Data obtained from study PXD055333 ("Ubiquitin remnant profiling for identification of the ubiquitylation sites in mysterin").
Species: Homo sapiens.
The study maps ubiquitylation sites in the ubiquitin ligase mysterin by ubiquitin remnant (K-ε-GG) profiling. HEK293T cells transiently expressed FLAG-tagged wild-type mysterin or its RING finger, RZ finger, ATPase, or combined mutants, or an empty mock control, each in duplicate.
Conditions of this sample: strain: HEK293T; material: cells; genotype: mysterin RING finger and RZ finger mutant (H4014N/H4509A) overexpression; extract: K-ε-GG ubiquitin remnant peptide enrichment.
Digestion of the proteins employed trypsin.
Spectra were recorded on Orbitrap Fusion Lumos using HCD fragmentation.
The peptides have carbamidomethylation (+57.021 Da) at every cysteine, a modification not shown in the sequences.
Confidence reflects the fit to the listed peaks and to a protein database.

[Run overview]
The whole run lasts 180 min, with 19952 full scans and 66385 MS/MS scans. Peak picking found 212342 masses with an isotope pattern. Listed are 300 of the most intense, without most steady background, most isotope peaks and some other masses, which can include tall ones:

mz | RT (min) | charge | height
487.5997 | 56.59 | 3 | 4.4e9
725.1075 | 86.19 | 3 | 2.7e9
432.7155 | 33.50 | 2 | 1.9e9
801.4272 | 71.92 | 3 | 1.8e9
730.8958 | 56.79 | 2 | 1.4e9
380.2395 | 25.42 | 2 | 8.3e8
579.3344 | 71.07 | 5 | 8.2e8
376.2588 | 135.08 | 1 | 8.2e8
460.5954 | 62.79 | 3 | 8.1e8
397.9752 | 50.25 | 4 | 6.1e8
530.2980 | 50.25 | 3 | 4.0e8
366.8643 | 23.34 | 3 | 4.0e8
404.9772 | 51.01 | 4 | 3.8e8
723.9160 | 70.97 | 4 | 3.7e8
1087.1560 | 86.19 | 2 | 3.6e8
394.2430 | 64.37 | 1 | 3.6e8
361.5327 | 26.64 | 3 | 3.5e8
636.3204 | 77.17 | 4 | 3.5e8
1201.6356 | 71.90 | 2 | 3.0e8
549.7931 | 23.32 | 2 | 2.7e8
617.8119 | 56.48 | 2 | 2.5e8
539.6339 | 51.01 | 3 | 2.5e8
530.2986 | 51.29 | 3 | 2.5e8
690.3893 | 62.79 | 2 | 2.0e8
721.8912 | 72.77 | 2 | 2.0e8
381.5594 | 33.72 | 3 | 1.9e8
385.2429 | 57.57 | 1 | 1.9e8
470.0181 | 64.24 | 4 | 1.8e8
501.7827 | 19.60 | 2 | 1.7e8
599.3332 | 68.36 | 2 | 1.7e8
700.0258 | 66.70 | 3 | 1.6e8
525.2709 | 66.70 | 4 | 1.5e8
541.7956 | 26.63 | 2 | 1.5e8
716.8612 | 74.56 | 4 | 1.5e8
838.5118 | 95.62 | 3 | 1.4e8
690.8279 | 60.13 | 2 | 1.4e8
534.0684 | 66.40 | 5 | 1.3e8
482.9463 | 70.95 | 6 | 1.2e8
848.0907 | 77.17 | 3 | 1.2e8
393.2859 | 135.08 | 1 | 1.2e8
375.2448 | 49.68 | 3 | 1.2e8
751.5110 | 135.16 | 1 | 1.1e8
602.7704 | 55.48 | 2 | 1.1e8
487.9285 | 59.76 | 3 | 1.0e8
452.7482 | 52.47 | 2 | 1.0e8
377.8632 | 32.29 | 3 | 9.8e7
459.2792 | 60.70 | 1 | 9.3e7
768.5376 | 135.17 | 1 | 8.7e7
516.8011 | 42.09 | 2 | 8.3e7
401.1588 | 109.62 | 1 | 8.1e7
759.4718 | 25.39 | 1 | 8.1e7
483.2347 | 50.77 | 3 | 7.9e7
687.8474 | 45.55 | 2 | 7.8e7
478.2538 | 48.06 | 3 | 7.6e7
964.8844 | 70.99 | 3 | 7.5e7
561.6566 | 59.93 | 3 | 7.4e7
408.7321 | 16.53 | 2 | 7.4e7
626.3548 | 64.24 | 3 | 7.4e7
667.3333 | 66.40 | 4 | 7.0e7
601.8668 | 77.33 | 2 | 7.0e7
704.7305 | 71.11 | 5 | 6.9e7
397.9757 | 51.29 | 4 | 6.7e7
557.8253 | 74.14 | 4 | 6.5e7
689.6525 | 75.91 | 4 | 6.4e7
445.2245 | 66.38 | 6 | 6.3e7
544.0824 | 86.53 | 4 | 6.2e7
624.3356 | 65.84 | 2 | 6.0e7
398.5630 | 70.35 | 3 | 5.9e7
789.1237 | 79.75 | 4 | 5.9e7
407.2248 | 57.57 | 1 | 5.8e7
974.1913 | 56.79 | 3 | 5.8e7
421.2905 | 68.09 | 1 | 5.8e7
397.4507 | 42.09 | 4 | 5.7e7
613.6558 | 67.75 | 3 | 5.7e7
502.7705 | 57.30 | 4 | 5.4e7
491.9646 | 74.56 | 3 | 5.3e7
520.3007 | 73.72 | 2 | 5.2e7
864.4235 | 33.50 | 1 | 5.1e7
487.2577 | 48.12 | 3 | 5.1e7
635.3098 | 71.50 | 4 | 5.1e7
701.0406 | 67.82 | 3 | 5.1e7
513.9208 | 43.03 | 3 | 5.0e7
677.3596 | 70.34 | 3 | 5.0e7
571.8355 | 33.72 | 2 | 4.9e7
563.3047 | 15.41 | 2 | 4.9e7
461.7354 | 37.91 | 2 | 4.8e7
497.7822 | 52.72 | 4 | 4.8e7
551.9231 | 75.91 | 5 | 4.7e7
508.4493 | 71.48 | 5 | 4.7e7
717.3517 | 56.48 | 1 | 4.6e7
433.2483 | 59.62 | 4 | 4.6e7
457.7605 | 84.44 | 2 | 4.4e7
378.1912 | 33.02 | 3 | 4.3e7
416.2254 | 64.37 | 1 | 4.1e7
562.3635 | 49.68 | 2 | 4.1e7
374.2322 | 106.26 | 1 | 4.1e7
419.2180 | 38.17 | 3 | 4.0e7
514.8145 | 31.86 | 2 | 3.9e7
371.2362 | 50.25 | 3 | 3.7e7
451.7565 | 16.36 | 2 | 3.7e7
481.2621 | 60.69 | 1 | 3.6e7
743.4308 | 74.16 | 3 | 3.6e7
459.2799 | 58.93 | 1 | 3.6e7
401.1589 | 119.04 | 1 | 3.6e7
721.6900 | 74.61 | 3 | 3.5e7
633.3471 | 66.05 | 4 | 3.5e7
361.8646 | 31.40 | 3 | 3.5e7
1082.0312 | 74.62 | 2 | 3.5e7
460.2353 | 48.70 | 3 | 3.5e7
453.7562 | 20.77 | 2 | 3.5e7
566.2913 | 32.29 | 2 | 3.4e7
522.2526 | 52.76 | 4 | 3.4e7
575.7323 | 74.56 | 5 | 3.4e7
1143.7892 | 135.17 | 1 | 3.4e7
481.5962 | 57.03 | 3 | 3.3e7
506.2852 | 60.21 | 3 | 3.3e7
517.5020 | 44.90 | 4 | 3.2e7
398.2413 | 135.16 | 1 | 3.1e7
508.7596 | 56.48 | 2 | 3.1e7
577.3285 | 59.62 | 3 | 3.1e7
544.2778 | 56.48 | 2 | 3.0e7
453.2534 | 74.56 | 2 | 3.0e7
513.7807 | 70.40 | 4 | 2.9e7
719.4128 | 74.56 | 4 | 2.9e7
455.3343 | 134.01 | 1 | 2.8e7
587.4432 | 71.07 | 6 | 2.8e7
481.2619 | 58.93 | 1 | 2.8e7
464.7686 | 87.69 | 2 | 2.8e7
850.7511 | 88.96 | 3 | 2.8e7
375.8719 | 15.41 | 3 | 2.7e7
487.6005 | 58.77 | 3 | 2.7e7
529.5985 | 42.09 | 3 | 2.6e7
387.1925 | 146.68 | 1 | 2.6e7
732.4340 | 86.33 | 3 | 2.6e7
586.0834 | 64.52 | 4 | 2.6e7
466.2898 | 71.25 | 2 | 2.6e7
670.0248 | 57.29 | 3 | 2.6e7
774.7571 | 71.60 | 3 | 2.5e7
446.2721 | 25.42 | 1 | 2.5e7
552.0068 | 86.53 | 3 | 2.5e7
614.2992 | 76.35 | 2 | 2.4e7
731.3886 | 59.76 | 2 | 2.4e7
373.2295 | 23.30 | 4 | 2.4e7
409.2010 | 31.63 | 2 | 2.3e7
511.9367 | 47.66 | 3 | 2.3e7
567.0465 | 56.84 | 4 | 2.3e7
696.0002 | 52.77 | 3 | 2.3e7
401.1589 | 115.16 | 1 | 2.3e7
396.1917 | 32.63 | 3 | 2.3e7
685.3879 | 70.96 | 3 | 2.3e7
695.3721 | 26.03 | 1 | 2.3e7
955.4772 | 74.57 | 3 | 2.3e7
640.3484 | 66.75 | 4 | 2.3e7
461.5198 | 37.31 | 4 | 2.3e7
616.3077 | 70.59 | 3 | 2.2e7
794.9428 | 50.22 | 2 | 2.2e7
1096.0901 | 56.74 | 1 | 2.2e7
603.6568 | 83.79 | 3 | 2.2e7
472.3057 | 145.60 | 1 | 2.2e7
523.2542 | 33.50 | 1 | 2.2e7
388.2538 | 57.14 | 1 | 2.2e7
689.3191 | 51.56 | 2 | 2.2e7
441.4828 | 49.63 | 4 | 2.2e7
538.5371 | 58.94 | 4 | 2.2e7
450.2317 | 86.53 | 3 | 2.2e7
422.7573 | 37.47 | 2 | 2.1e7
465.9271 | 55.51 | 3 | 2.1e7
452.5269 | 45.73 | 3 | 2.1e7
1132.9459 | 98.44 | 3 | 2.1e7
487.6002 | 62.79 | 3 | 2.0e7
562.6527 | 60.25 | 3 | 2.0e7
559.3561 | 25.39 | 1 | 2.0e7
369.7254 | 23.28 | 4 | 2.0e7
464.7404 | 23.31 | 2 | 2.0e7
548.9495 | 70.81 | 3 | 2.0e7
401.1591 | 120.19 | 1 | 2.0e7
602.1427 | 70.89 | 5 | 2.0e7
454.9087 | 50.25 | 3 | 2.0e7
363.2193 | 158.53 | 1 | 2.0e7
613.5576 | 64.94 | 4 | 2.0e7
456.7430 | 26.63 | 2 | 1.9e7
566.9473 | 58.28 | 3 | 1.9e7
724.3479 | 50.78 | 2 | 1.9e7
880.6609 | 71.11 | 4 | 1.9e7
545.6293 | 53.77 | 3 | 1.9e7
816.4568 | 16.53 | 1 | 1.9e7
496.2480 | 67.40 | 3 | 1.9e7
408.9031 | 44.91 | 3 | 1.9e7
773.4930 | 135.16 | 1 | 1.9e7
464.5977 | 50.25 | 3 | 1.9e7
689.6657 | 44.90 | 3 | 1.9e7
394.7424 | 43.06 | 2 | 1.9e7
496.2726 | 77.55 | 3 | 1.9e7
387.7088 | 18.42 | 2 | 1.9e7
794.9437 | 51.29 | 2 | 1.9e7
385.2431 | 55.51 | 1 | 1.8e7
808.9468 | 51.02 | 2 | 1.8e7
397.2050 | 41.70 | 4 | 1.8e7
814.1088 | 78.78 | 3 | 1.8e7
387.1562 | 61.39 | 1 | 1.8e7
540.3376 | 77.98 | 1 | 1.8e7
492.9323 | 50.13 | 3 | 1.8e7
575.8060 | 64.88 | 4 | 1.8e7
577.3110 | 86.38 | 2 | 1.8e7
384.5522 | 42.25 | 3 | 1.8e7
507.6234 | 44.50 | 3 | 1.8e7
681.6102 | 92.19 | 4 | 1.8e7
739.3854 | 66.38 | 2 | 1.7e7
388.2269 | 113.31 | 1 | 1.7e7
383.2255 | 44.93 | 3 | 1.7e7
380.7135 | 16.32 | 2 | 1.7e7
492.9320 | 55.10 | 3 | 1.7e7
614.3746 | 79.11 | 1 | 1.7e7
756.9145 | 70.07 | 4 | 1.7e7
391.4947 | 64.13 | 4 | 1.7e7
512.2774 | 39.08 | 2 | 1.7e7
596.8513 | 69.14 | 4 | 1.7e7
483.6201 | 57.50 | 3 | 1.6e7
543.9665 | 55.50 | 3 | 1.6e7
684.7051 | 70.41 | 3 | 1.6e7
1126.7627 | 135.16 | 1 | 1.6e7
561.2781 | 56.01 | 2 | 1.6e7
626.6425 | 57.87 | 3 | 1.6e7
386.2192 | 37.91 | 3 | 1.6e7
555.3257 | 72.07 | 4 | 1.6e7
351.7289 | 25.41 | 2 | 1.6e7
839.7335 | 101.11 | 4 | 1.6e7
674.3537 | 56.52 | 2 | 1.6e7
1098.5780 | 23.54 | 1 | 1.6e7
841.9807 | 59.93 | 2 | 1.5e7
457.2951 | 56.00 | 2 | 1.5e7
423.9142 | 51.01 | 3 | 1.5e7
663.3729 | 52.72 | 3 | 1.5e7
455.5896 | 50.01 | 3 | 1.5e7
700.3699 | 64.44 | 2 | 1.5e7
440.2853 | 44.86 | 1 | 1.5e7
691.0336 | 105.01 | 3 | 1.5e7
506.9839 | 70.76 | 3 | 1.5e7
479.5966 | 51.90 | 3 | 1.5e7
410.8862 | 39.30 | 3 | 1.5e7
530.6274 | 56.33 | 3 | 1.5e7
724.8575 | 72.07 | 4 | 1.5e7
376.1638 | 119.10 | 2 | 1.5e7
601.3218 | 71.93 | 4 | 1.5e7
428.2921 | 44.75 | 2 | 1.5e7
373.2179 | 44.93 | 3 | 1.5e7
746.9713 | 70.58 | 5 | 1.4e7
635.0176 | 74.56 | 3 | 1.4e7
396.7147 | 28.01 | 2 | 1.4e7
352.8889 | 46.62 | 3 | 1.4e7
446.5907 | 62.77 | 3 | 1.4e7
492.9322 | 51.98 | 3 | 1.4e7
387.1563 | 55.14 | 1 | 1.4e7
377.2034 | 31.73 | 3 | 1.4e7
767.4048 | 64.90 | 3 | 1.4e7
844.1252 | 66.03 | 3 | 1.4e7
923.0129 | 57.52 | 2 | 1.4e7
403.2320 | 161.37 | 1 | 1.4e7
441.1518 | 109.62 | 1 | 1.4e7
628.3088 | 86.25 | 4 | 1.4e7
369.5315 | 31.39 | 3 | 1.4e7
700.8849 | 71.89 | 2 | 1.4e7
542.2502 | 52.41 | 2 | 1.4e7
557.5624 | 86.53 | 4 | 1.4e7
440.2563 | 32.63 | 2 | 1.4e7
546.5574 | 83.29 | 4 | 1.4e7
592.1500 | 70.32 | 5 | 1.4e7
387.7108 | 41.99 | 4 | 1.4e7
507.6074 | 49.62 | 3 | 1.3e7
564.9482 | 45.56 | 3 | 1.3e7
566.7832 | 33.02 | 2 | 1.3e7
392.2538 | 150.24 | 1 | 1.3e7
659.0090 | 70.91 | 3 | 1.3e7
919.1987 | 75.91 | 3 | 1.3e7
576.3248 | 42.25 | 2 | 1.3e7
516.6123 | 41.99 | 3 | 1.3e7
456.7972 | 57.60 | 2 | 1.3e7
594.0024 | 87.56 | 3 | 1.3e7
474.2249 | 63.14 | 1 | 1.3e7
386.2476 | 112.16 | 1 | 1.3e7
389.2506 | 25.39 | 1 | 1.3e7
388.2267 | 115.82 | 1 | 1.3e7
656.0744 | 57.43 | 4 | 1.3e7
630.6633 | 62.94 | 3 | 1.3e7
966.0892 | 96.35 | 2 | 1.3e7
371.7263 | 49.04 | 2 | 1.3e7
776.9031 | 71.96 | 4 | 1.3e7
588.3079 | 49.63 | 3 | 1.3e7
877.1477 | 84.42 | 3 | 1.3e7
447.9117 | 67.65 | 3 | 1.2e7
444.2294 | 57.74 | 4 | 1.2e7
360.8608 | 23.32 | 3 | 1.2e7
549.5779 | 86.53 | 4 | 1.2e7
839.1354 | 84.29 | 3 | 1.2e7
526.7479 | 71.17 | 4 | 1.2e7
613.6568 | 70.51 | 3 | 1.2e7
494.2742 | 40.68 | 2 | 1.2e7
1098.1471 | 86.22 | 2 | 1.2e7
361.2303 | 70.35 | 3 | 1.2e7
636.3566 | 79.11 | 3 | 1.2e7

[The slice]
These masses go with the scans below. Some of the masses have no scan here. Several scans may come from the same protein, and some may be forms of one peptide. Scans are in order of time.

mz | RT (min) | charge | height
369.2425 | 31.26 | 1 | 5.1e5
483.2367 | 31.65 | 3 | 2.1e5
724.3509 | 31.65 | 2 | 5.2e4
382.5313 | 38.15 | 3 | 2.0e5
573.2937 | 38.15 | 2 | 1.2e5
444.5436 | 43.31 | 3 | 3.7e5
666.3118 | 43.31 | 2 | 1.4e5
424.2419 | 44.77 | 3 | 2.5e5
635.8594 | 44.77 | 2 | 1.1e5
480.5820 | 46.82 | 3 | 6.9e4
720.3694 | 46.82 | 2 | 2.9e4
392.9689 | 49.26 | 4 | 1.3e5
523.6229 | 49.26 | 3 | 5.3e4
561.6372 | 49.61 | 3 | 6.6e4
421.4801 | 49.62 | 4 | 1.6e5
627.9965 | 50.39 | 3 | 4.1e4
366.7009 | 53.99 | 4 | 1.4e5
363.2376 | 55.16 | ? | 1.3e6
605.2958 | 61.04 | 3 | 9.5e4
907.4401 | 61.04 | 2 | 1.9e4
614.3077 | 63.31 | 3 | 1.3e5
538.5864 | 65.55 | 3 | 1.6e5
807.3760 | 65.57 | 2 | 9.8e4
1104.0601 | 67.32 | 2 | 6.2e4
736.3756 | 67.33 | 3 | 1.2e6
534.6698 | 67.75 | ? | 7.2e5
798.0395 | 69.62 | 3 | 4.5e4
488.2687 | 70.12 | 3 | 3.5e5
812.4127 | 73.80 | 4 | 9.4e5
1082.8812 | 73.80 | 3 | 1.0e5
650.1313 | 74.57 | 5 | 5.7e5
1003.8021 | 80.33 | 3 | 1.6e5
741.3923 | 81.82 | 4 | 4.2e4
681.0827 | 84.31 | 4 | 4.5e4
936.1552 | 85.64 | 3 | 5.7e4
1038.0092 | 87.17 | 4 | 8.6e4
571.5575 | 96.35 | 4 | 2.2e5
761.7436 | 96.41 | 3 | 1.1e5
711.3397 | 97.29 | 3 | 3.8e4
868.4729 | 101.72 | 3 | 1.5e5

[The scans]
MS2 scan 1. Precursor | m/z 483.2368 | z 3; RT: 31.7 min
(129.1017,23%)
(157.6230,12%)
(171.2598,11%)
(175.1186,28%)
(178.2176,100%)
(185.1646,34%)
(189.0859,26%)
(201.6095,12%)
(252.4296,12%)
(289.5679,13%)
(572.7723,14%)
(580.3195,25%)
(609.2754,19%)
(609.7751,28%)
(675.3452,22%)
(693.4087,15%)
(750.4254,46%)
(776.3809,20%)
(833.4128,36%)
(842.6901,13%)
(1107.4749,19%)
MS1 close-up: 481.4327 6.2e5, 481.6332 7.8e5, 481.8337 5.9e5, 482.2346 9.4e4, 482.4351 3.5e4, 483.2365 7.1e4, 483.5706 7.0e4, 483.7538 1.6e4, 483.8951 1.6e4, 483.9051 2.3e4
Peptide: IVQNCGTEK[GG]ER 99%
Source protein: Metal transporter CNNM4 (CNNM4, Q6P4Q7)
Peak assignments:
| m/z | ion |
|---|---|
| 833.4128 | y6 |
| 185.1646 | a2 |
| 609.7751 | y9-H2O++ isotope |
| 175.1186 | y1 |
| 675.3452 | y4 |
| 776.3809 | y5 |
| 609.2754 | y9-H2O++ |
| 1107.4749 | y8 |
| 572.7723 | b9++ |

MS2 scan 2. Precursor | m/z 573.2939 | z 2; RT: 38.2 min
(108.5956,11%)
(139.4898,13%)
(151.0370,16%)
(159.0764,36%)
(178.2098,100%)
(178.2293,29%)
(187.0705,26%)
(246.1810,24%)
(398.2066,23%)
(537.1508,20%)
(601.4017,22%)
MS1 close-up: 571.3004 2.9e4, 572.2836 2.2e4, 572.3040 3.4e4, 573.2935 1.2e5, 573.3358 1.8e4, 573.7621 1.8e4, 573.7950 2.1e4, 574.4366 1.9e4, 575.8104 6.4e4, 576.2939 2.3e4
Peptide: DADNELK[GG]VK 90%
Source protein: Metal transporter CNNM4 (CNNM4, Q6P4Q7)
Peak assignments:
| m/z | ion |
|---|---|
| 159.0764 | a2 |
| 187.0705 | b2 |
| 246.1810 | y2 |
| 601.4017 | y4 |

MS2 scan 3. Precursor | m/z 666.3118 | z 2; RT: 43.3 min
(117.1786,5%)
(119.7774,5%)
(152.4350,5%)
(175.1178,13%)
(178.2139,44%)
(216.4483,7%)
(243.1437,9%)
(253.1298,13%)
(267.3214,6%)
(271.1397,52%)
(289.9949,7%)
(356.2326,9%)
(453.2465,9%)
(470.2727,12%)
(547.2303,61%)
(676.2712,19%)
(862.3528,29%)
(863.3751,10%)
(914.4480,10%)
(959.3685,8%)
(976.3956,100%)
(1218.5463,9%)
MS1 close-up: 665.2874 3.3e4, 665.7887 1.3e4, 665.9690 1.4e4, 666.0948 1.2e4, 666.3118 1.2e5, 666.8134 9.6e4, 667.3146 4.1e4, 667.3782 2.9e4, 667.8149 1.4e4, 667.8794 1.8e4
Peptide: LK[GG]NWEPCDR 99%
Source protein: E3 ubiquitin-protein ligase XIAP (XIAP, P98170)
Peak assignments:
| m/z | ion |
|---|---|
| 976.3956 | y7 |
| 547.2303 | y4 |
| 862.3528 | y6 |
| 676.2712 | y5 |
| 175.1178 | y1 |
| 470.2727 | b3 |
| 356.2326 | b2 |
| 1218.5463 | y8 |
| 453.2465 | b3-NH3 |
| 959.3685 | y7-NH3 |

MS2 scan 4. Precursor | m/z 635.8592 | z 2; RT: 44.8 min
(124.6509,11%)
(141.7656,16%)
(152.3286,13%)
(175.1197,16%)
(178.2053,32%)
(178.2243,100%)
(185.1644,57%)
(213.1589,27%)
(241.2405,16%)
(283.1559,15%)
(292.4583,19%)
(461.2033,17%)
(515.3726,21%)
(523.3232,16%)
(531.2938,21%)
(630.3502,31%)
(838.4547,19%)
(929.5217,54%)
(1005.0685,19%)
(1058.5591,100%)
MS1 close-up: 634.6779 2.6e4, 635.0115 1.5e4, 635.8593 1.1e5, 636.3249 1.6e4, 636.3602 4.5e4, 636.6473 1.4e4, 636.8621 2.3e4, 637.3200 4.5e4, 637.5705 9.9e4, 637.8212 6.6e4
Peptide: VIEGK[GG]VDQIR 99%
Source protein: Phospholipid-transporting ATPase IH (ATP11A, P98196)
Peak assignments:
| m/z | ion |
|---|---|
| 1058.5591 | y8 |
| 185.1644 | a2 |
| 929.5217 | y7 |
| 630.3502 | y5 |
| 213.1589 | b2 |
| 531.2938 | y4 |
| 175.1197 | y1 |

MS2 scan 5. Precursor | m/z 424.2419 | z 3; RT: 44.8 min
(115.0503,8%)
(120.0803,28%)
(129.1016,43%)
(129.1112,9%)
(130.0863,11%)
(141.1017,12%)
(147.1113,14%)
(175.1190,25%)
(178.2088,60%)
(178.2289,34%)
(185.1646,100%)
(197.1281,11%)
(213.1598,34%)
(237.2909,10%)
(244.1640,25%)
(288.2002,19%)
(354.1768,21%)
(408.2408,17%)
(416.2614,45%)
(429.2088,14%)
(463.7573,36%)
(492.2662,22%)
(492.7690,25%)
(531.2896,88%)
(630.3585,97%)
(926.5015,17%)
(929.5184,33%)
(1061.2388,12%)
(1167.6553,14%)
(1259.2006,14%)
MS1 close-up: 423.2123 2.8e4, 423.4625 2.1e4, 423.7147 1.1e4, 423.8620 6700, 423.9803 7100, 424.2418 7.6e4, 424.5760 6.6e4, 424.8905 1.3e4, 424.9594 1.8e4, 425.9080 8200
Same neutral mass as scan 4, at another charge and at about the same time. Recurring here: scan 4's b2, y1, y4, y5 and y7.
Peptide: VIEGK[GG]VDQIR 99%
Source protein: Phospholipid-transporting ATPase IH (ATP11A, P98196)
Peak assignments:
| m/z | ion |
|---|---|
| 185.1646 | a2 |
| 630.3585 | y5 |
| 531.2896 | y4 |
| 416.2614 | y3 |
| 213.1598 | b2 |
| 929.5184 | y7 |
| 175.1190 | y1 |
| 492.7690 | b8++ isotope |
| 492.2662 | b8++ |
| 288.2002 | y2 |
| 429.2088 | int. EGK[GG] |

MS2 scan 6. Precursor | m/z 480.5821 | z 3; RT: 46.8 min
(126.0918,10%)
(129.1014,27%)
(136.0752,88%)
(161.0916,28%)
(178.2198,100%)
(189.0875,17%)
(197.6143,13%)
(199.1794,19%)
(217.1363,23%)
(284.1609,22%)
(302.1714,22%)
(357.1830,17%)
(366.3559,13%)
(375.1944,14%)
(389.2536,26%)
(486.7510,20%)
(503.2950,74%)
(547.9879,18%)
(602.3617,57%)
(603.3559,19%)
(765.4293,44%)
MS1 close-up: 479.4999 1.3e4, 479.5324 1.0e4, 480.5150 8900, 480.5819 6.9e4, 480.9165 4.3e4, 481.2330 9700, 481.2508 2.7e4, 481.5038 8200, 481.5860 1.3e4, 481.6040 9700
Peptide: TSLMNQYVNK[GG]K 98%
Source protein: Ras-related protein Rab-7a (RAB7A, P51149)
Peak assignments:
| m/z | ion |
|---|---|
| 136.0752 | imm. Y |
| 503.2950 | y3 |
| 602.3617 | y4 |
| 765.4293 | y5 |
| 161.0916 | a2 |
| 129.1014 | y1-H2O |
| 389.2536 | y2 |
| 284.1609 | b3-H2O |
| 302.1714 | b3 |
| 189.0875 | b2 |

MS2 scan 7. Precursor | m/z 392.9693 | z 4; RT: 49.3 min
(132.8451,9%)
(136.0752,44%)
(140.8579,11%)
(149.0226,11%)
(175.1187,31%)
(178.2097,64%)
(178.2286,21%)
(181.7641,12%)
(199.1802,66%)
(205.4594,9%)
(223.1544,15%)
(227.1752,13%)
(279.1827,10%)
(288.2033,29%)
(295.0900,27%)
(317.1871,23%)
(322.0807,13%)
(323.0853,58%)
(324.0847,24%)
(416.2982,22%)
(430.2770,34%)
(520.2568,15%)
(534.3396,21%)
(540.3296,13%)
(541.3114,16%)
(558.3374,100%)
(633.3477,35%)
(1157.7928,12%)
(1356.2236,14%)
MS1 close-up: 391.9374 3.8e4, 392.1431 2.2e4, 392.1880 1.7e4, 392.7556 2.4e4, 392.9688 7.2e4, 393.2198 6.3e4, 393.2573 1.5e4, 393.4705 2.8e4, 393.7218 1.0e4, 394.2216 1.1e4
Peptide: HRPELIEYDKLR 90%
Source protein: Alpha-actinin-4 (ACTN4, O43707)
Peak assignments:
| m/z | ion |
|---|---|
| 136.0752 | imm. Y |
| 633.3477 | b5 |
| 175.1187 | y1 |
| 288.2033 | y2 |
| 416.2982 | y3 |

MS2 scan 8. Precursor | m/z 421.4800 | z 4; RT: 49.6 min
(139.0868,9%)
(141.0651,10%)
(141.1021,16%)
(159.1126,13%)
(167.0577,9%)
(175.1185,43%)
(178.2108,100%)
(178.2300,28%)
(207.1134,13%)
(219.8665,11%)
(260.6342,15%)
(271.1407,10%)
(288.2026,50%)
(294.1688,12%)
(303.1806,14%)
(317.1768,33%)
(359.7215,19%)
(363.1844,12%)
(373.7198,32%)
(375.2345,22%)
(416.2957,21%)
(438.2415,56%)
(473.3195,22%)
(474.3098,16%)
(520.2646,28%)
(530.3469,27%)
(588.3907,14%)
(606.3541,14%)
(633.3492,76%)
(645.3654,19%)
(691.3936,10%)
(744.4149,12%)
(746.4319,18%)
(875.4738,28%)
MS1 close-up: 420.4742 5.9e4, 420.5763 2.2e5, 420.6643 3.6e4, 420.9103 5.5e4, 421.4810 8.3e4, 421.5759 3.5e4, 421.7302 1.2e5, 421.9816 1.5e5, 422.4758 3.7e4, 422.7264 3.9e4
Compared with scan 7, this peptide measures about 114.04 Da heavier. The peaks in common include that scan's b5, y1 and y2. Moved by the same mass: that scan's y3 to 530.3469.
Peptide: HRPELIEYDK[GG]LR 99%
Source protein: Alpha-actinin-4 (ACTN4, O43707)
Peak assignments:
| m/z | ion |
|---|---|
| 633.3492 | b5 |
| 438.2415 | b7++ |
| 288.2026 | y2 |
| 175.1185 | y1 |
| 317.1768 | b5++ |
| 373.7198 | b6++ |
| 875.4738 | b7 |
| 520.2646 | b4 |
| 530.3469 | y3 |
| 645.3654 | y4 |
| 746.4319 | b6 |
| 260.6342 | b4++ |
| 294.1688 | b2 |

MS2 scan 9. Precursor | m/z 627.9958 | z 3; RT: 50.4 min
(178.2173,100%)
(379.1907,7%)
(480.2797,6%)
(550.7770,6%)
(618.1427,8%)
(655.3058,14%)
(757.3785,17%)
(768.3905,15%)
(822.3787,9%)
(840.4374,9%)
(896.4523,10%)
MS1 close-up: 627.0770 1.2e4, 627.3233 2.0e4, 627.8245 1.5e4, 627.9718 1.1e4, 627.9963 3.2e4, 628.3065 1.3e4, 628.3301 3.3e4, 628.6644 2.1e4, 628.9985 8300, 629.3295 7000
Peptide: K[GG]IMEEKIQISGSNYK 30%; KIMEEK[GG]IQISGSNYK 25%; something else 45%
Source protein: E3 ubiquitin-protein ligase XIAP (XIAP, P98170), if the peptide is right
Peak assignments for the first candidate:
| m/z | ion |
|---|---|
| 768.3905 | y7 |
| 655.3058 | y6 |
| 896.4523 | y8 |

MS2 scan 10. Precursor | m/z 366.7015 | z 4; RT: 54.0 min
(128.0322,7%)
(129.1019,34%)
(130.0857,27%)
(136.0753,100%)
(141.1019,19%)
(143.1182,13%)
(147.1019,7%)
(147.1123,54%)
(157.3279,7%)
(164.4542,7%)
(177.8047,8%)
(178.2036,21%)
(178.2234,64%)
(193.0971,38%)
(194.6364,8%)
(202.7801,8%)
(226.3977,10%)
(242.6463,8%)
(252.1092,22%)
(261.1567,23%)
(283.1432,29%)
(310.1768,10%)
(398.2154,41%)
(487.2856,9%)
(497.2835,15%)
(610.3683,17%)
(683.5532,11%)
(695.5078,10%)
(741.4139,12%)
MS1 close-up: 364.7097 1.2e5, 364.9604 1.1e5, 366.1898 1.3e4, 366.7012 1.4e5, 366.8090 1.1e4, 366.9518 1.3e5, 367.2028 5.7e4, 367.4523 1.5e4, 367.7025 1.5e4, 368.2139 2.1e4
Peptide: YFK[GG]GLMLVHNK 99%
Source protein: Glucosamine-6-phosphate deaminase 1 (GNPDA1, P46926)
Peak assignments:
| m/z | ion |
|---|---|
| 136.0753 | imm. Y |
| 147.1123 | y1 |
| 398.2154 | y3 |
| 129.1019 | y1-H2O |
| 283.1432 | a2 |
| 130.0857 | y1-NH3 |
| 261.1567 | y2 |
| 252.1092 | int. HN |
| 610.3683 | y5 |
| 497.2835 | y4 |
| 741.4139 | y6 |

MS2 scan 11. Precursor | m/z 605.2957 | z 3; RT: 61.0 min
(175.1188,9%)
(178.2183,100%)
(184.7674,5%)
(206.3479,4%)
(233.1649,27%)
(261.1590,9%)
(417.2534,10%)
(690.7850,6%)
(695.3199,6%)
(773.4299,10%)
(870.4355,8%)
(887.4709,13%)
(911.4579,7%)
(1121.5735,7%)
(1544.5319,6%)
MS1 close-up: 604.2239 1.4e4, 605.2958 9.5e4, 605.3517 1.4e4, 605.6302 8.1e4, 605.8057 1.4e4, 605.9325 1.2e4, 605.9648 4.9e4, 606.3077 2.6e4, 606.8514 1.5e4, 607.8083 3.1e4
Peptide: FLESTDSFNNELK[GG]R 90%
Source protein: SWI/SNF-related matrix-associated actin-dependent regulator of chromatin subfamily E member 1 (SMARCE1, Q969G3)
Peak assignments:
| m/z | ion |
|---|---|
| 233.1649 | a2 |
| 887.4709 | y6 |
| 773.4299 | y5 |
| 417.2534 | y2 |
| 175.1188 | y1 |
| 261.1590 | b2 |
| 870.4355 | y6-NH3 |
| 1121.5735 | y8 |

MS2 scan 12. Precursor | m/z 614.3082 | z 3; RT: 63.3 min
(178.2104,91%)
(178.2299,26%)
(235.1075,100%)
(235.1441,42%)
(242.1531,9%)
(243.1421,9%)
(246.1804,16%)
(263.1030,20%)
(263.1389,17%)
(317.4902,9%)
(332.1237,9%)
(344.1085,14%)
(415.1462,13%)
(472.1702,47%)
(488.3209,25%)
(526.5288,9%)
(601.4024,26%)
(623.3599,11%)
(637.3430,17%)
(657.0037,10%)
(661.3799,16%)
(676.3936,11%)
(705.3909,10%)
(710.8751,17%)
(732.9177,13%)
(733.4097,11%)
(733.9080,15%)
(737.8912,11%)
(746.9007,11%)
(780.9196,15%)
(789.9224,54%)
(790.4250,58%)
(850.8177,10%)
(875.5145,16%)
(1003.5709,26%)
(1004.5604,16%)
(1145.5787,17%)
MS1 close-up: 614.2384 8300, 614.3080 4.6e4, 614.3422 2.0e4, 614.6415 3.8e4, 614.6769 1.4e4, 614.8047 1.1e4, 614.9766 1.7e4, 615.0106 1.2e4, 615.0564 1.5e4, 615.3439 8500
Peptide: DFSAFKDADNELK[GG]VK 99%
Source protein: Metal transporter CNNM4 (CNNM4, Q6P4Q7)
Peak assignments:
| m/z | ion |
|---|---|
| 235.1075 | a2 |
| 601.4024 | y4 |
| 488.3209 | y3 |
| 263.1030 | b2 |
| 1145.5787 | y9 |
| 710.8751 | y11++ |
| 637.3430 | y10++ |
| 246.1804 | y2 |
| 737.8912 | y12-NH3++ |
| 332.1237 | b3-H2O |

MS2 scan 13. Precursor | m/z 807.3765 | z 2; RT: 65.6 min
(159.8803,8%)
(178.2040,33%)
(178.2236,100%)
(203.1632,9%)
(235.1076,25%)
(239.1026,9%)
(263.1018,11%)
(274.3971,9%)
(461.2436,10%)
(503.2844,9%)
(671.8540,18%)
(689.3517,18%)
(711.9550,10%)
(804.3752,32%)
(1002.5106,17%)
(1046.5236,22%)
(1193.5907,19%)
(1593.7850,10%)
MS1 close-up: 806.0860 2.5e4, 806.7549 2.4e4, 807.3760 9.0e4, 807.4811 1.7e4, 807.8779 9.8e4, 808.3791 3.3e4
Peptide: DFSAFK[GG]DADNELK 99%
Source protein: Metal transporter CNNM4 (CNNM4, Q6P4Q7)
Peak assignments:
| m/z | ion |
|---|---|
| 804.3752 | y7 |
| 235.1076 | a2 |
| 1046.5236 | y8 |
| 1193.5907 | y9 |
| 689.3517 | y6 |
| 263.1018 | b2 |
| 503.2844 | y4 |

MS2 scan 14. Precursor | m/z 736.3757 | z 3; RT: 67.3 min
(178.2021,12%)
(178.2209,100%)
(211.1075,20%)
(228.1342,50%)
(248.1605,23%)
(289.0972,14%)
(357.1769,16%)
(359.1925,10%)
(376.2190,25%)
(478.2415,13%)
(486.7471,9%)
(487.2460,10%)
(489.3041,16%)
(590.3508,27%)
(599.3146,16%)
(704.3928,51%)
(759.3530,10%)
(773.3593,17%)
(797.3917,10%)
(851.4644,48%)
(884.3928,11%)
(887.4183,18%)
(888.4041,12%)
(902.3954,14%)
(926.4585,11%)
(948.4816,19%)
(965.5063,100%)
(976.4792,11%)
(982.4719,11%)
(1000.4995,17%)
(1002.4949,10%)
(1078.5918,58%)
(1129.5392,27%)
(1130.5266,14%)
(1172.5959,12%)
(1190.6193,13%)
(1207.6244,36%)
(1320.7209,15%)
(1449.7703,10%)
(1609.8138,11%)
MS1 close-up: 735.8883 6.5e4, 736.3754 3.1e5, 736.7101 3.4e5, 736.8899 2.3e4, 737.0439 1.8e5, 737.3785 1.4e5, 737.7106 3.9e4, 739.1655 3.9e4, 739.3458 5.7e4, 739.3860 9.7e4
Peptide: VQEK[GG]CQLEINFNTLQTK 99%
Source protein: Alpha-actinin-4 (ACTN4, O43707) (or a close relative)
Peak assignments:
| m/z | ion |
|---|---|
| 965.5063 | y8 |
| 1078.5918 | y9 |
| 704.3928 | y6 |
| 228.1342 | b2 |
| 851.4644 | y7 |
| 1207.6244 | y10 |
| 1129.5392 | b8 |
| 590.3508 | y5 |
| 376.2190 | y3 |
| 248.1605 | y2 |
| 211.1075 | b2-NH3 |
| 948.4816 | y8-NH3 |
| 1000.4995 | b7 |
| 357.1769 | b3 |
| 599.3146 | b4 |
| 489.3041 | y4 |
| 1320.7209 | y11 |
| 289.0972 | int. CQ |
| 982.4719 | b7-H2O |
| 359.1925 | y3-NH3 |
| 759.3530 | b5 |

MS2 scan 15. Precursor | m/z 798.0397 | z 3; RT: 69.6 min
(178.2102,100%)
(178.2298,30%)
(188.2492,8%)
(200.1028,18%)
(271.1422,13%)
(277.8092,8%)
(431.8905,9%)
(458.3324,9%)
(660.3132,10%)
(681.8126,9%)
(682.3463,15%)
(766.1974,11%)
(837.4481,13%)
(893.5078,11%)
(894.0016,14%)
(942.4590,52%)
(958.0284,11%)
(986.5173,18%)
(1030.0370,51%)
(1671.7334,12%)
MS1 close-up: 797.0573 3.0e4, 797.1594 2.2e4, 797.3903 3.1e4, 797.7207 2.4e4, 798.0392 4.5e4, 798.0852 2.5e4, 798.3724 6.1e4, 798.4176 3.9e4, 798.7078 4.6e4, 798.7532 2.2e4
Peptide: AQAWCYSK[GG]NNIPYFETSAK 60%; something else 40%
Source protein: Ras-related protein Rab-7a (RAB7A, P51149), if the peptide is right
Peak assignments:
| m/z | ion |
|---|---|
| 942.4590 | y8 |
| 200.1028 | b2 |
| 682.3463 | y6 |
| 271.1422 | b3 |

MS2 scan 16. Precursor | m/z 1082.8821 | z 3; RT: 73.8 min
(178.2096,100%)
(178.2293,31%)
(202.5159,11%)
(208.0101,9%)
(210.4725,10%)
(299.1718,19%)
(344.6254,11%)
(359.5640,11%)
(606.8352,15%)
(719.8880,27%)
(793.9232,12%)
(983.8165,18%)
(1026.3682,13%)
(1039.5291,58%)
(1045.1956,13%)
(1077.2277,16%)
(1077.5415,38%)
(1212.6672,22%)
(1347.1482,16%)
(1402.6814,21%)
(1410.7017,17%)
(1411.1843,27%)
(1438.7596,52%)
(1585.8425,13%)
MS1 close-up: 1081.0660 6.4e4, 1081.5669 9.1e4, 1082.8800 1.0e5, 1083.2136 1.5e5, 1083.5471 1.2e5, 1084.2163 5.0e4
Peptide: NALKQETEVELYNEFPEPIK[GG]LDKNDR 35%; NALKQETEVELYNEFPEPIKLDK[GG]NDR 25%; something else 40%
Source protein: Ras-related protein Rab-7a (RAB7A, P51149), if the peptide is right
Peak assignments for the first candidate:
| m/z | ion |
|---|---|
| 1438.7596 | y11 |
| 719.8880 | y11++ |
| 1212.6672 | y9 |
| 299.1718 | b3 |
| 1410.7017 | y22++ |
| 606.8352 | y9++ |
| 1585.8425 | y12 |

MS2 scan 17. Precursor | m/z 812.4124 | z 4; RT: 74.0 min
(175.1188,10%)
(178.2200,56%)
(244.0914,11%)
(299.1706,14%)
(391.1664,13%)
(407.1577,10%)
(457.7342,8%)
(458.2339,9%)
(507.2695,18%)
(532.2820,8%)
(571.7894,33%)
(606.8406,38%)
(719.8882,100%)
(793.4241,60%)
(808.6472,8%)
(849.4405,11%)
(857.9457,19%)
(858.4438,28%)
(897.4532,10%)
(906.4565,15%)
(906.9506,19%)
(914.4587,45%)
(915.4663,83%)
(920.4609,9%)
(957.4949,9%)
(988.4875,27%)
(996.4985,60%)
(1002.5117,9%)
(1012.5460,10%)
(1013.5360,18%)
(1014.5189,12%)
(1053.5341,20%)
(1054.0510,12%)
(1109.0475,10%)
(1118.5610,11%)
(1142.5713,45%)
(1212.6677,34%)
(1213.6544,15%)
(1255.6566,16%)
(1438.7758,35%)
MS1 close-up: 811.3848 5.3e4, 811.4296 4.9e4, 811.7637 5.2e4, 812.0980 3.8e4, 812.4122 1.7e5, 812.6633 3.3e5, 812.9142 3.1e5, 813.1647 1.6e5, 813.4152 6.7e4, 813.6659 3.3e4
Peptide: NALKQETEVELYNEFPEPIK[GG]LDKNDR 80%; NALKQETEVELYNEFPEPIKLDK[GG]NDR 10%
Source protein: Ras-related protein Rab-7a (RAB7A, P51149)
Peak assignments for the first candidate:
| m/z | ion |
|---|---|
| 719.8882 | y11++ |
| 793.4241 | y12++ |
| 996.4985 | y15++ |
| 914.4587 | b8 |
| 1142.5713 | b10 |
| 606.8406 | y9++ |
| 1438.7758 | y11 |
| 1212.6677 | y9 |
| 571.7894 | b10++ |
| 858.4438 | y13++ isotope |
| 906.9506 | y14-NH3++ isotope |
| 857.9457 | y13++ |
| 1013.5360 | b9 |
| 507.2695 | b9++ |
| 1255.6566 | b11 |
| 906.4565 | y14-NH3++ |
| 299.1706 | b3 |
| 244.0914 | int. NE |
| 849.4405 | y13-NH3++ |
| 1109.0475 | y17-NH3++ |
| 407.1577 | int. YNE |
| 175.1188 | y1 |
| 458.2339 | b8++ isotope |
| 457.7342 | b8++ |
| 532.2820 | y4 |

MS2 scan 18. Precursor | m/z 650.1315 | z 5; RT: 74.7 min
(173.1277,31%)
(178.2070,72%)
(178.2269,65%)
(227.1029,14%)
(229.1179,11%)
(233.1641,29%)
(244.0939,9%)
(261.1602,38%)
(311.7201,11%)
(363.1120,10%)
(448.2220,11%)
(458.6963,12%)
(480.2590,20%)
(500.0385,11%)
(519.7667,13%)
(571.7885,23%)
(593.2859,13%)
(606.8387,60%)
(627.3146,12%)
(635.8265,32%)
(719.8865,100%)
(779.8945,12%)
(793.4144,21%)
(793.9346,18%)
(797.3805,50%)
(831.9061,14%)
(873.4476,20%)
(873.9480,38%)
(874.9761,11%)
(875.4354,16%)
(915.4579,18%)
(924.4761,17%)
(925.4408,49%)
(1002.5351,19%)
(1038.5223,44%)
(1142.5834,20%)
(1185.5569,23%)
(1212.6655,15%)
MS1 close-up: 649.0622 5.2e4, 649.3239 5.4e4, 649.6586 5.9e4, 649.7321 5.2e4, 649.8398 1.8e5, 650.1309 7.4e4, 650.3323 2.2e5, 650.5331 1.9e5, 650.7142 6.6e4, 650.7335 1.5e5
Peptide: NALKQETEVELYNEFPEPIKLDK[GG]NDR 30%; NALKQETEVELYNEFPEPIK[GG]LDKNDR 30%; something else 40%
Source protein: Ras-related protein Rab-7a (RAB7A, P51149), if the peptide is right
Peak assignments for the first candidate:
| m/z | ion |
|---|---|
| 719.8865 | y11++ |
| 606.8387 | y9++ |
| 571.7885 | b10++ |
| 793.4144 | y12++ |
| 1142.5834 | b10 |
| 480.2590 | y11+++ |
| 1002.5351 | y7 |
| 1212.6655 | y9 |

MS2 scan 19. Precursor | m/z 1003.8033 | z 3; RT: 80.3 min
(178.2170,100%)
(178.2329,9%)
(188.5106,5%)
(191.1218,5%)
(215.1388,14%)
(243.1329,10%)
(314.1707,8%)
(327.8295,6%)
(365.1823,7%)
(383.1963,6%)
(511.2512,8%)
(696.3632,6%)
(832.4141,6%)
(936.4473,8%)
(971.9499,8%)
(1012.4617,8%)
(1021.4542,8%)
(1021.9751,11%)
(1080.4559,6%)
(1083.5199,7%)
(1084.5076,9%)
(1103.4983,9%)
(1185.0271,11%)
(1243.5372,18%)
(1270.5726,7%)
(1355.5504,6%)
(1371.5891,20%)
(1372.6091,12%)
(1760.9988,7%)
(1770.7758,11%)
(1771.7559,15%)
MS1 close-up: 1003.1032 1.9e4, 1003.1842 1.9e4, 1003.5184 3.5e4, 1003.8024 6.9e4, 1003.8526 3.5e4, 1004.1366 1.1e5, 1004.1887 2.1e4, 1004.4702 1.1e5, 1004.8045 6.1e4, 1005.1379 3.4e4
Peptide: ELASAGLYYTGIGDQVQCFCCGGK[GG]LK 90%
Source protein: E3 ubiquitin-protein ligase XIAP (XIAP, P98170)
Peak assignments:
| m/z | ion |
|---|---|
| 1371.5891 | y10 |
| 1243.5372 | y9 |
| 215.1388 | a2 |
| 1770.7758 | y14 |
| 243.1329 | b2 |
| 314.1707 | b3 |
| 511.2512 | b6-H2O |
| 936.4473 | y7 |
| 1012.4617 | y17-H2O++ |
| 1021.4542 | y17++ |
| 1083.5199 | y8 |
| 383.1963 | b4-H2O |

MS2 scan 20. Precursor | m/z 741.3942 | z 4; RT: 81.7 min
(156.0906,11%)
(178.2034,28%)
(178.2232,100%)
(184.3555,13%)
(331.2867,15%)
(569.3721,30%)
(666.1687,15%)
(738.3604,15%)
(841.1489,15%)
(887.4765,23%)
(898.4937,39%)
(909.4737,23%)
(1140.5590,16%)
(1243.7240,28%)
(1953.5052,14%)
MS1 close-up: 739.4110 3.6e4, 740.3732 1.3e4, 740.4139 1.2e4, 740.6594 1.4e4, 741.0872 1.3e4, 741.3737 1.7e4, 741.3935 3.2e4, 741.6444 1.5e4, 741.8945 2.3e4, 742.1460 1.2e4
Peptide: RLSVLVDDYQMDFHPSPVVLK[GG]VYK 50%; RLSVLVDDYQMDFHPSPVVLKVYK[GG] 10%; something else 40%
Source protein: Mitofusin-2 (MFN2, O95140), if the peptide is right
Peak assignments for the first candidate:
| m/z | ion |
|---|---|
| 898.4937 | b8 |
| 569.3721 | b5 |
| 1243.7240 | y10 |
| 887.4765 | y14++ |

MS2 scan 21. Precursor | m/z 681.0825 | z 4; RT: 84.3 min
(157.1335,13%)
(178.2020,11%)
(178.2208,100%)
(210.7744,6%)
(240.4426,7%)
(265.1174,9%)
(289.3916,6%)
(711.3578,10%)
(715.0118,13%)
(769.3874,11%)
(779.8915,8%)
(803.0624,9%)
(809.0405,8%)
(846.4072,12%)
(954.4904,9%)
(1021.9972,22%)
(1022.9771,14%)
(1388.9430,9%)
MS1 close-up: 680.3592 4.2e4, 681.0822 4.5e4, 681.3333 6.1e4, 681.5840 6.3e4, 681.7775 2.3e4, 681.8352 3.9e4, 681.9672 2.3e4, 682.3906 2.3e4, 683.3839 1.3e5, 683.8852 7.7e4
Peptide: AIMTYVSSFYHAFSGAQKAETAANR 60%; something else 40%
Source protein: Alpha-actinin-4 (ACTN4, O43707) (or a close relative), if the peptide is right
Peak assignments:
| m/z | ion |
|---|---|
| 1021.9972 | y19++ |
| 157.1335 | a2 |
| 846.4072 | y23+++ |
| 711.3578 | y14++ |
| 779.8915 | y15++ |

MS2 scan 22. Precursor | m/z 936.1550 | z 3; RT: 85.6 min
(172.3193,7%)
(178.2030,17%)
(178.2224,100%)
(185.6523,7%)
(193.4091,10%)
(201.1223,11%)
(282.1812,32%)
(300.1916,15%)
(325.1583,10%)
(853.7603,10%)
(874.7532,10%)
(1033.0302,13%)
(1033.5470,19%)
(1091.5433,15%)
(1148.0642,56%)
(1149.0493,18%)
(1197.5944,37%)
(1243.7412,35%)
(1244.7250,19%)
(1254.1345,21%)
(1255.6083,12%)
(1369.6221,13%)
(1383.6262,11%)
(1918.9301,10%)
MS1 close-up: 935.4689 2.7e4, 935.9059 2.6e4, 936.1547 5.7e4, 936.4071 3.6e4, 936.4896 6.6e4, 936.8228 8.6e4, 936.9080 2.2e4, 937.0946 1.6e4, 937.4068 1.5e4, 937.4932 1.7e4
Peptide: LSVLVDDYQMDFHPSPVVLK[GG]VYK 60%; LSVLVDDYQMDFHPSPVVLKVYK[GG] 30%
Source protein: Mitofusin-2 (MFN2, O95140)
Peak assignments for the first candidate:
| m/z | ion |
|---|---|
| 1148.0642 | y18++ |
| 1197.5944 | y19++ |
| 1243.7412 | y10 |
| 282.1812 | b3-H2O |
| 1254.1345 | y20++ |
| 300.1916 | b3 |
| 1033.0302 | y16++ |
| 201.1223 | b2 |

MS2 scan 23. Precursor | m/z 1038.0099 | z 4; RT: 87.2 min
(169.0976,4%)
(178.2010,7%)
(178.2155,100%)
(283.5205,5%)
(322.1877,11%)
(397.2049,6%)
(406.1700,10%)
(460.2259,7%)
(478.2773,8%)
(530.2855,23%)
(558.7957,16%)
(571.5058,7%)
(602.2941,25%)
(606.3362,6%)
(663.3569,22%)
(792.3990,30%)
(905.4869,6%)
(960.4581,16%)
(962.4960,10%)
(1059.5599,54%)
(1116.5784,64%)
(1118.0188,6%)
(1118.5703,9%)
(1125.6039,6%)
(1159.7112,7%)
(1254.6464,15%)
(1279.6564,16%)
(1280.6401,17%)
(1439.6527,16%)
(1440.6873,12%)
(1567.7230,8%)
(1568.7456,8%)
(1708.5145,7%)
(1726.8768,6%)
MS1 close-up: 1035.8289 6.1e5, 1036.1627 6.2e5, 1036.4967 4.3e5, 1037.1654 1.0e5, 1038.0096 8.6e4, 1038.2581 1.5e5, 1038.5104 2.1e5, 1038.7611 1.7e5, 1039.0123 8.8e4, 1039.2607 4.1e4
Peptide: YGGQPVPNFPSK[GG]LQVEPAVDTSGVQCYGPGIEGQGVFR 90%
Source protein: Filamin-A (FLNA, P21333)
Peak assignments:
| m/z | ion |
|---|---|
| 1116.5784 | y11 |
| 1059.5599 | y10 |
| 792.3990 | y7 |
| 602.2941 | b6 |
| 530.2855 | y10++ |
| 663.3569 | y6 |
| 558.7957 | y11++ |
| 1279.6564 | y12 |
| 960.4581 | b9 |
| 322.1877 | y2 |
| 406.1700 | b4 |
| 962.4960 | y9 |
| 478.2773 | y4 |
| 1567.7230 | y14 |
| 606.3362 | y5 |
| 1726.8768 | b15 |
| 905.4869 | y8 |
| 169.0976 | int. PA |

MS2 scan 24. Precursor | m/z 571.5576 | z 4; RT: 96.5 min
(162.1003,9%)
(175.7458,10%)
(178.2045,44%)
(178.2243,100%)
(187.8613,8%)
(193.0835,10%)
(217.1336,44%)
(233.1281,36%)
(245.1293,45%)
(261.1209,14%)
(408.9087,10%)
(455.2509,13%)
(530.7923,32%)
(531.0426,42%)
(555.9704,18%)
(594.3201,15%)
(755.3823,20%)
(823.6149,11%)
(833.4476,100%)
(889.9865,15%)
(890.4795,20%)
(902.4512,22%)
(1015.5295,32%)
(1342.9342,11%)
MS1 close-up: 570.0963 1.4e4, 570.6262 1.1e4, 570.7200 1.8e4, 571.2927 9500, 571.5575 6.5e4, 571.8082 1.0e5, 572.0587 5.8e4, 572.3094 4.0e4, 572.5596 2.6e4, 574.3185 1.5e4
Peptide: YPPFLPVAFHVLFASSHTPR 90%
Source protein: Chromosome transmission fidelity protein 18 homolog (CHTF18, Q8WVB6)
Peak assignments:
| m/z | ion |
|---|---|
| 833.4476 | y15++ |
| 531.0426 | y19++++ isotope |
| 233.1281 | a2 |
| 1015.5295 | y9 |
| 530.7923 | y19++++ |
| 902.4512 | y8 |
| 755.3823 | y7 |
| 555.9704 | y15+++ |
| 889.9865 | y16++ |
| 261.1209 | b2 |

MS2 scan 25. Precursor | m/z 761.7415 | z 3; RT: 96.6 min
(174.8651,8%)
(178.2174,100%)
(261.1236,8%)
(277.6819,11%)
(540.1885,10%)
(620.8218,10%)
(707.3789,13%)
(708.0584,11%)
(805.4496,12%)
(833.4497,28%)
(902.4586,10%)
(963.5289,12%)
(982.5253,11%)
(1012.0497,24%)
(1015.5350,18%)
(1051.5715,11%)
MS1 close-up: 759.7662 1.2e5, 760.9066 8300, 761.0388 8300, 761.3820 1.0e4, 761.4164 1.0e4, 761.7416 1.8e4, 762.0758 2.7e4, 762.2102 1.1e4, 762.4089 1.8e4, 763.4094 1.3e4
The same neutral mass as scan 24, in a different charge state and at about the same time. Shared peaks include that scan's b2, y8, y9 and y15++.
Peptide: YPPFLPVAFHVLFASSHTPR 90%
Source protein: Chromosome transmission fidelity protein 18 homolog (CHTF18, Q8WVB6)
Peak assignments:
| m/z | ion |
|---|---|
| 833.4497 | y15++ |
| 1012.0497 | y18++ |
| 1015.5350 | y9 |
| 963.5289 | y17++ |
| 1051.5715 | y19-H2O++ |
| 902.4586 | y8 |
| 261.1236 | b2 |

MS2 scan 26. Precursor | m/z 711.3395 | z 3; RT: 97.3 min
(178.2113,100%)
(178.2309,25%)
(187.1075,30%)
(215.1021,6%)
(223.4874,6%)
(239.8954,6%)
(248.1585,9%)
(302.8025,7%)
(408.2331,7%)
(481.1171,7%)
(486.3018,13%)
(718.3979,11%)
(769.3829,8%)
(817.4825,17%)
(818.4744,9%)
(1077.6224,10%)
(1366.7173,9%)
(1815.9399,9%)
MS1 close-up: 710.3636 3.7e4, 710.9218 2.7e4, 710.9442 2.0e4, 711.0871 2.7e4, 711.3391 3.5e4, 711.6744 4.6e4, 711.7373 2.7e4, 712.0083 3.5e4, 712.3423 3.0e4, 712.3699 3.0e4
Peptide: DVYCEVCEFLVK[GG]EVTK 90%
Source protein: Prosaposin (PSAP, P07602)
Peak assignments:
| m/z | ion |
|---|---|
| 187.1075 | a2 |
| 817.4825 | y6 |
| 718.3979 | y5 |
| 1077.6224 | y8 |
| 248.1585 | y2 |
| 1366.7173 | y10 |
| 215.1021 | b2 |

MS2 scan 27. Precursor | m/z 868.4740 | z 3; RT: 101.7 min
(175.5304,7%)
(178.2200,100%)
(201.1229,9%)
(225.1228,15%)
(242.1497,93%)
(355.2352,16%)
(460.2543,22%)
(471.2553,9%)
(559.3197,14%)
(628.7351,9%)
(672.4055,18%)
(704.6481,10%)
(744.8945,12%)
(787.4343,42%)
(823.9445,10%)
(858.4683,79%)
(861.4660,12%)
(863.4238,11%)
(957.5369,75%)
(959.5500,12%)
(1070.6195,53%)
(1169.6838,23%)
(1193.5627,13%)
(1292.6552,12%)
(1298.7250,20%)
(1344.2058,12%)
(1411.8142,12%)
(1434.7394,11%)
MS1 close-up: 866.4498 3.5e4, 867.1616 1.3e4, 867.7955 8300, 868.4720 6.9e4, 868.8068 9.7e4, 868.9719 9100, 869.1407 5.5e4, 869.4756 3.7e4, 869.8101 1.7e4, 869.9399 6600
Peptide: IQISGSNYK[GG]SLEVLVADLVNAQK 99%
Source protein: E3 ubiquitin-protein ligase XIAP (XIAP, P98170)
Peak assignments:
| m/z | ion |
|---|---|
| 242.1497 | b2 |
| 858.4683 | y8 |
| 957.5369 | y9 |
| 1070.6195 | y10 |
| 787.4343 | y7 |
| 1169.6838 | y11 |
| 460.2543 | y4 |
| 1298.7250 | y12 |
| 672.4055 | y6 |
| 355.2352 | b3 |
| 225.1228 | b2-NH3 |
| 559.3197 | y5 |
| 1411.8142 | y13 |
| 863.4238 | b8 |
| 1434.7394 | b12 |
| 823.9445 | b14++ |
| 201.1229 | int. IS |

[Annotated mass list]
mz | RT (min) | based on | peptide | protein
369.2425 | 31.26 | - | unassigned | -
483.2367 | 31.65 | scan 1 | IVQNCGTEK[GG]ER | CNNM4
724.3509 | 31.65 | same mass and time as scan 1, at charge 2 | IVQNCGTEK[GG]ER | CNNM4
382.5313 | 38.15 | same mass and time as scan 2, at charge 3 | DADNELK[GG]VK | CNNM4
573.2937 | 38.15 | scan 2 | DADNELK[GG]VK | CNNM4
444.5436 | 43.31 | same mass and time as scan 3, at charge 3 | LK[GG]NWEPCDR | XIAP
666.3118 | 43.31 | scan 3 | LK[GG]NWEPCDR | XIAP
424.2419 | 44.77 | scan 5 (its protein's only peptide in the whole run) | VIEGK[GG]VDQIR | ATP11A (rests on one peptide)
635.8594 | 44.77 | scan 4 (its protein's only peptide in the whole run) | VIEGK[GG]VDQIR | ATP11A (rests on one peptide)
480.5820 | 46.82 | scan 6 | TSLMNQYVNK[GG]K | RAB7A
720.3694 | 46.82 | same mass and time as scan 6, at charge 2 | TSLMNQYVNK[GG]K | RAB7A
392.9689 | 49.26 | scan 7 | HRPELIEYDKLR | ACTN4
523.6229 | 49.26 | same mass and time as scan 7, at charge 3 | HRPELIEYDKLR | ACTN4
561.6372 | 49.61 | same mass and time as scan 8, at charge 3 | HRPELIEYDK[GG]LR | ACTN4
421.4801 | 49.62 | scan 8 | HRPELIEYDK[GG]LR | ACTN4
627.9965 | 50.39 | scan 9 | K[GG]IMEEKIQISGSNYK (only a guess) | XIAP, if the peptide is right
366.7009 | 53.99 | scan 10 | YFK[GG]GLMLVHNK | GNPDA1
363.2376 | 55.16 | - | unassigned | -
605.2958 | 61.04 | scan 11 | FLESTDSFNNELK[GG]R | SMARCE1
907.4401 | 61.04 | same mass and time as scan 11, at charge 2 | FLESTDSFNNELK[GG]R | SMARCE1
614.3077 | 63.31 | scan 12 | DFSAFKDADNELK[GG]VK | CNNM4
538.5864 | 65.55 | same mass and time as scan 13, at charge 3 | DFSAFK[GG]DADNELK | CNNM4
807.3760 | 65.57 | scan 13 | DFSAFK[GG]DADNELK | CNNM4
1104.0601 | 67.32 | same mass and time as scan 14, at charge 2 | VQEK[GG]CQLEINFNTLQTK | ACTN4 (or a close relative)
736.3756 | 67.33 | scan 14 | VQEK[GG]CQLEINFNTLQTK | ACTN4 (or a close relative)
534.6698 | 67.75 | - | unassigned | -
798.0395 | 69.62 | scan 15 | AQAWCYSK[GG]NNIPYFETSAK (uncertain) | RAB7A, if the peptide is right
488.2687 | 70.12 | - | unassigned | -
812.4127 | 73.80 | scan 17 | NALKQETEVELYNEFPEPIK[GG]LDKNDR (site uncertain) | RAB7A
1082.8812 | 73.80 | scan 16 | NALKQETEVELYNEFPEPIK[GG]LDKNDR (only a guess) | RAB7A, if the peptide is right
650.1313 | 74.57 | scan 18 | NALKQETEVELYNEFPEPIKLDK[GG]NDR (only a guess) | RAB7A, if the peptide is right
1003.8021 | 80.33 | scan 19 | ELASAGLYYTGIGDQVQCFCCGGK[GG]LK | XIAP
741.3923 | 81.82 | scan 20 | RLSVLVDDYQMDFHPSPVVLK[GG]VYK (uncertain) | MFN2, if the peptide is right
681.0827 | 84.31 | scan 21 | AIMTYVSSFYHAFSGAQKAETAANR (uncertain) | ACTN4 (or a close relative), if the peptide is right
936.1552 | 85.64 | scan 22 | LSVLVDDYQMDFHPSPVVLK[GG]VYK (site uncertain) | MFN2
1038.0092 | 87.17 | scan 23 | YGGQPVPNFPSK[GG]LQVEPAVDTSGVQCYGPGIEGQGVFR | FLNA
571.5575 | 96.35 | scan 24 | YPPFLPVAFHVLFASSHTPR | CHTF18
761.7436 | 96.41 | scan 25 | YPPFLPVAFHVLFASSHTPR | CHTF18
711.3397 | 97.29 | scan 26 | DVYCEVCEFLVK[GG]EVTK | PSAP
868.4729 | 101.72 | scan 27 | IQISGSNYK[GG]SLEVLVADLVNAQK | XIAP

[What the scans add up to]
- Scans 1, 2, 12 and 13: 4 peptides of Metal transporter CNNM4 (CNNM4, Q6P4Q7). These scans cover residues 216-226 and 531-545 of its 775 residues.
- Scans 3, 19 and 27: 3 peptides of E3 ubiquitin-protein ligase XIAP (XIAP, P98170). These scans cover residues 183-215 and 397-419 of its 497 residues. Scan 9 may belong here too.
- Scans 6 and 17: 2 peptides of Ras-related protein Rab-7a (RAB7A, P51149). These scans cover residues 22-32 and 172-197 of its 207 residues. Scans 15, 16 and 18 may belong here too.
- Scans 7, 8 and 14: 2 peptides of Alpha-actinin-4 (ACTN4, O43707). These scans cover residues 205-216 and 347-363 of its 911 residues. 1 of the peptides could also come from a close relative. Scan 21 may belong here too.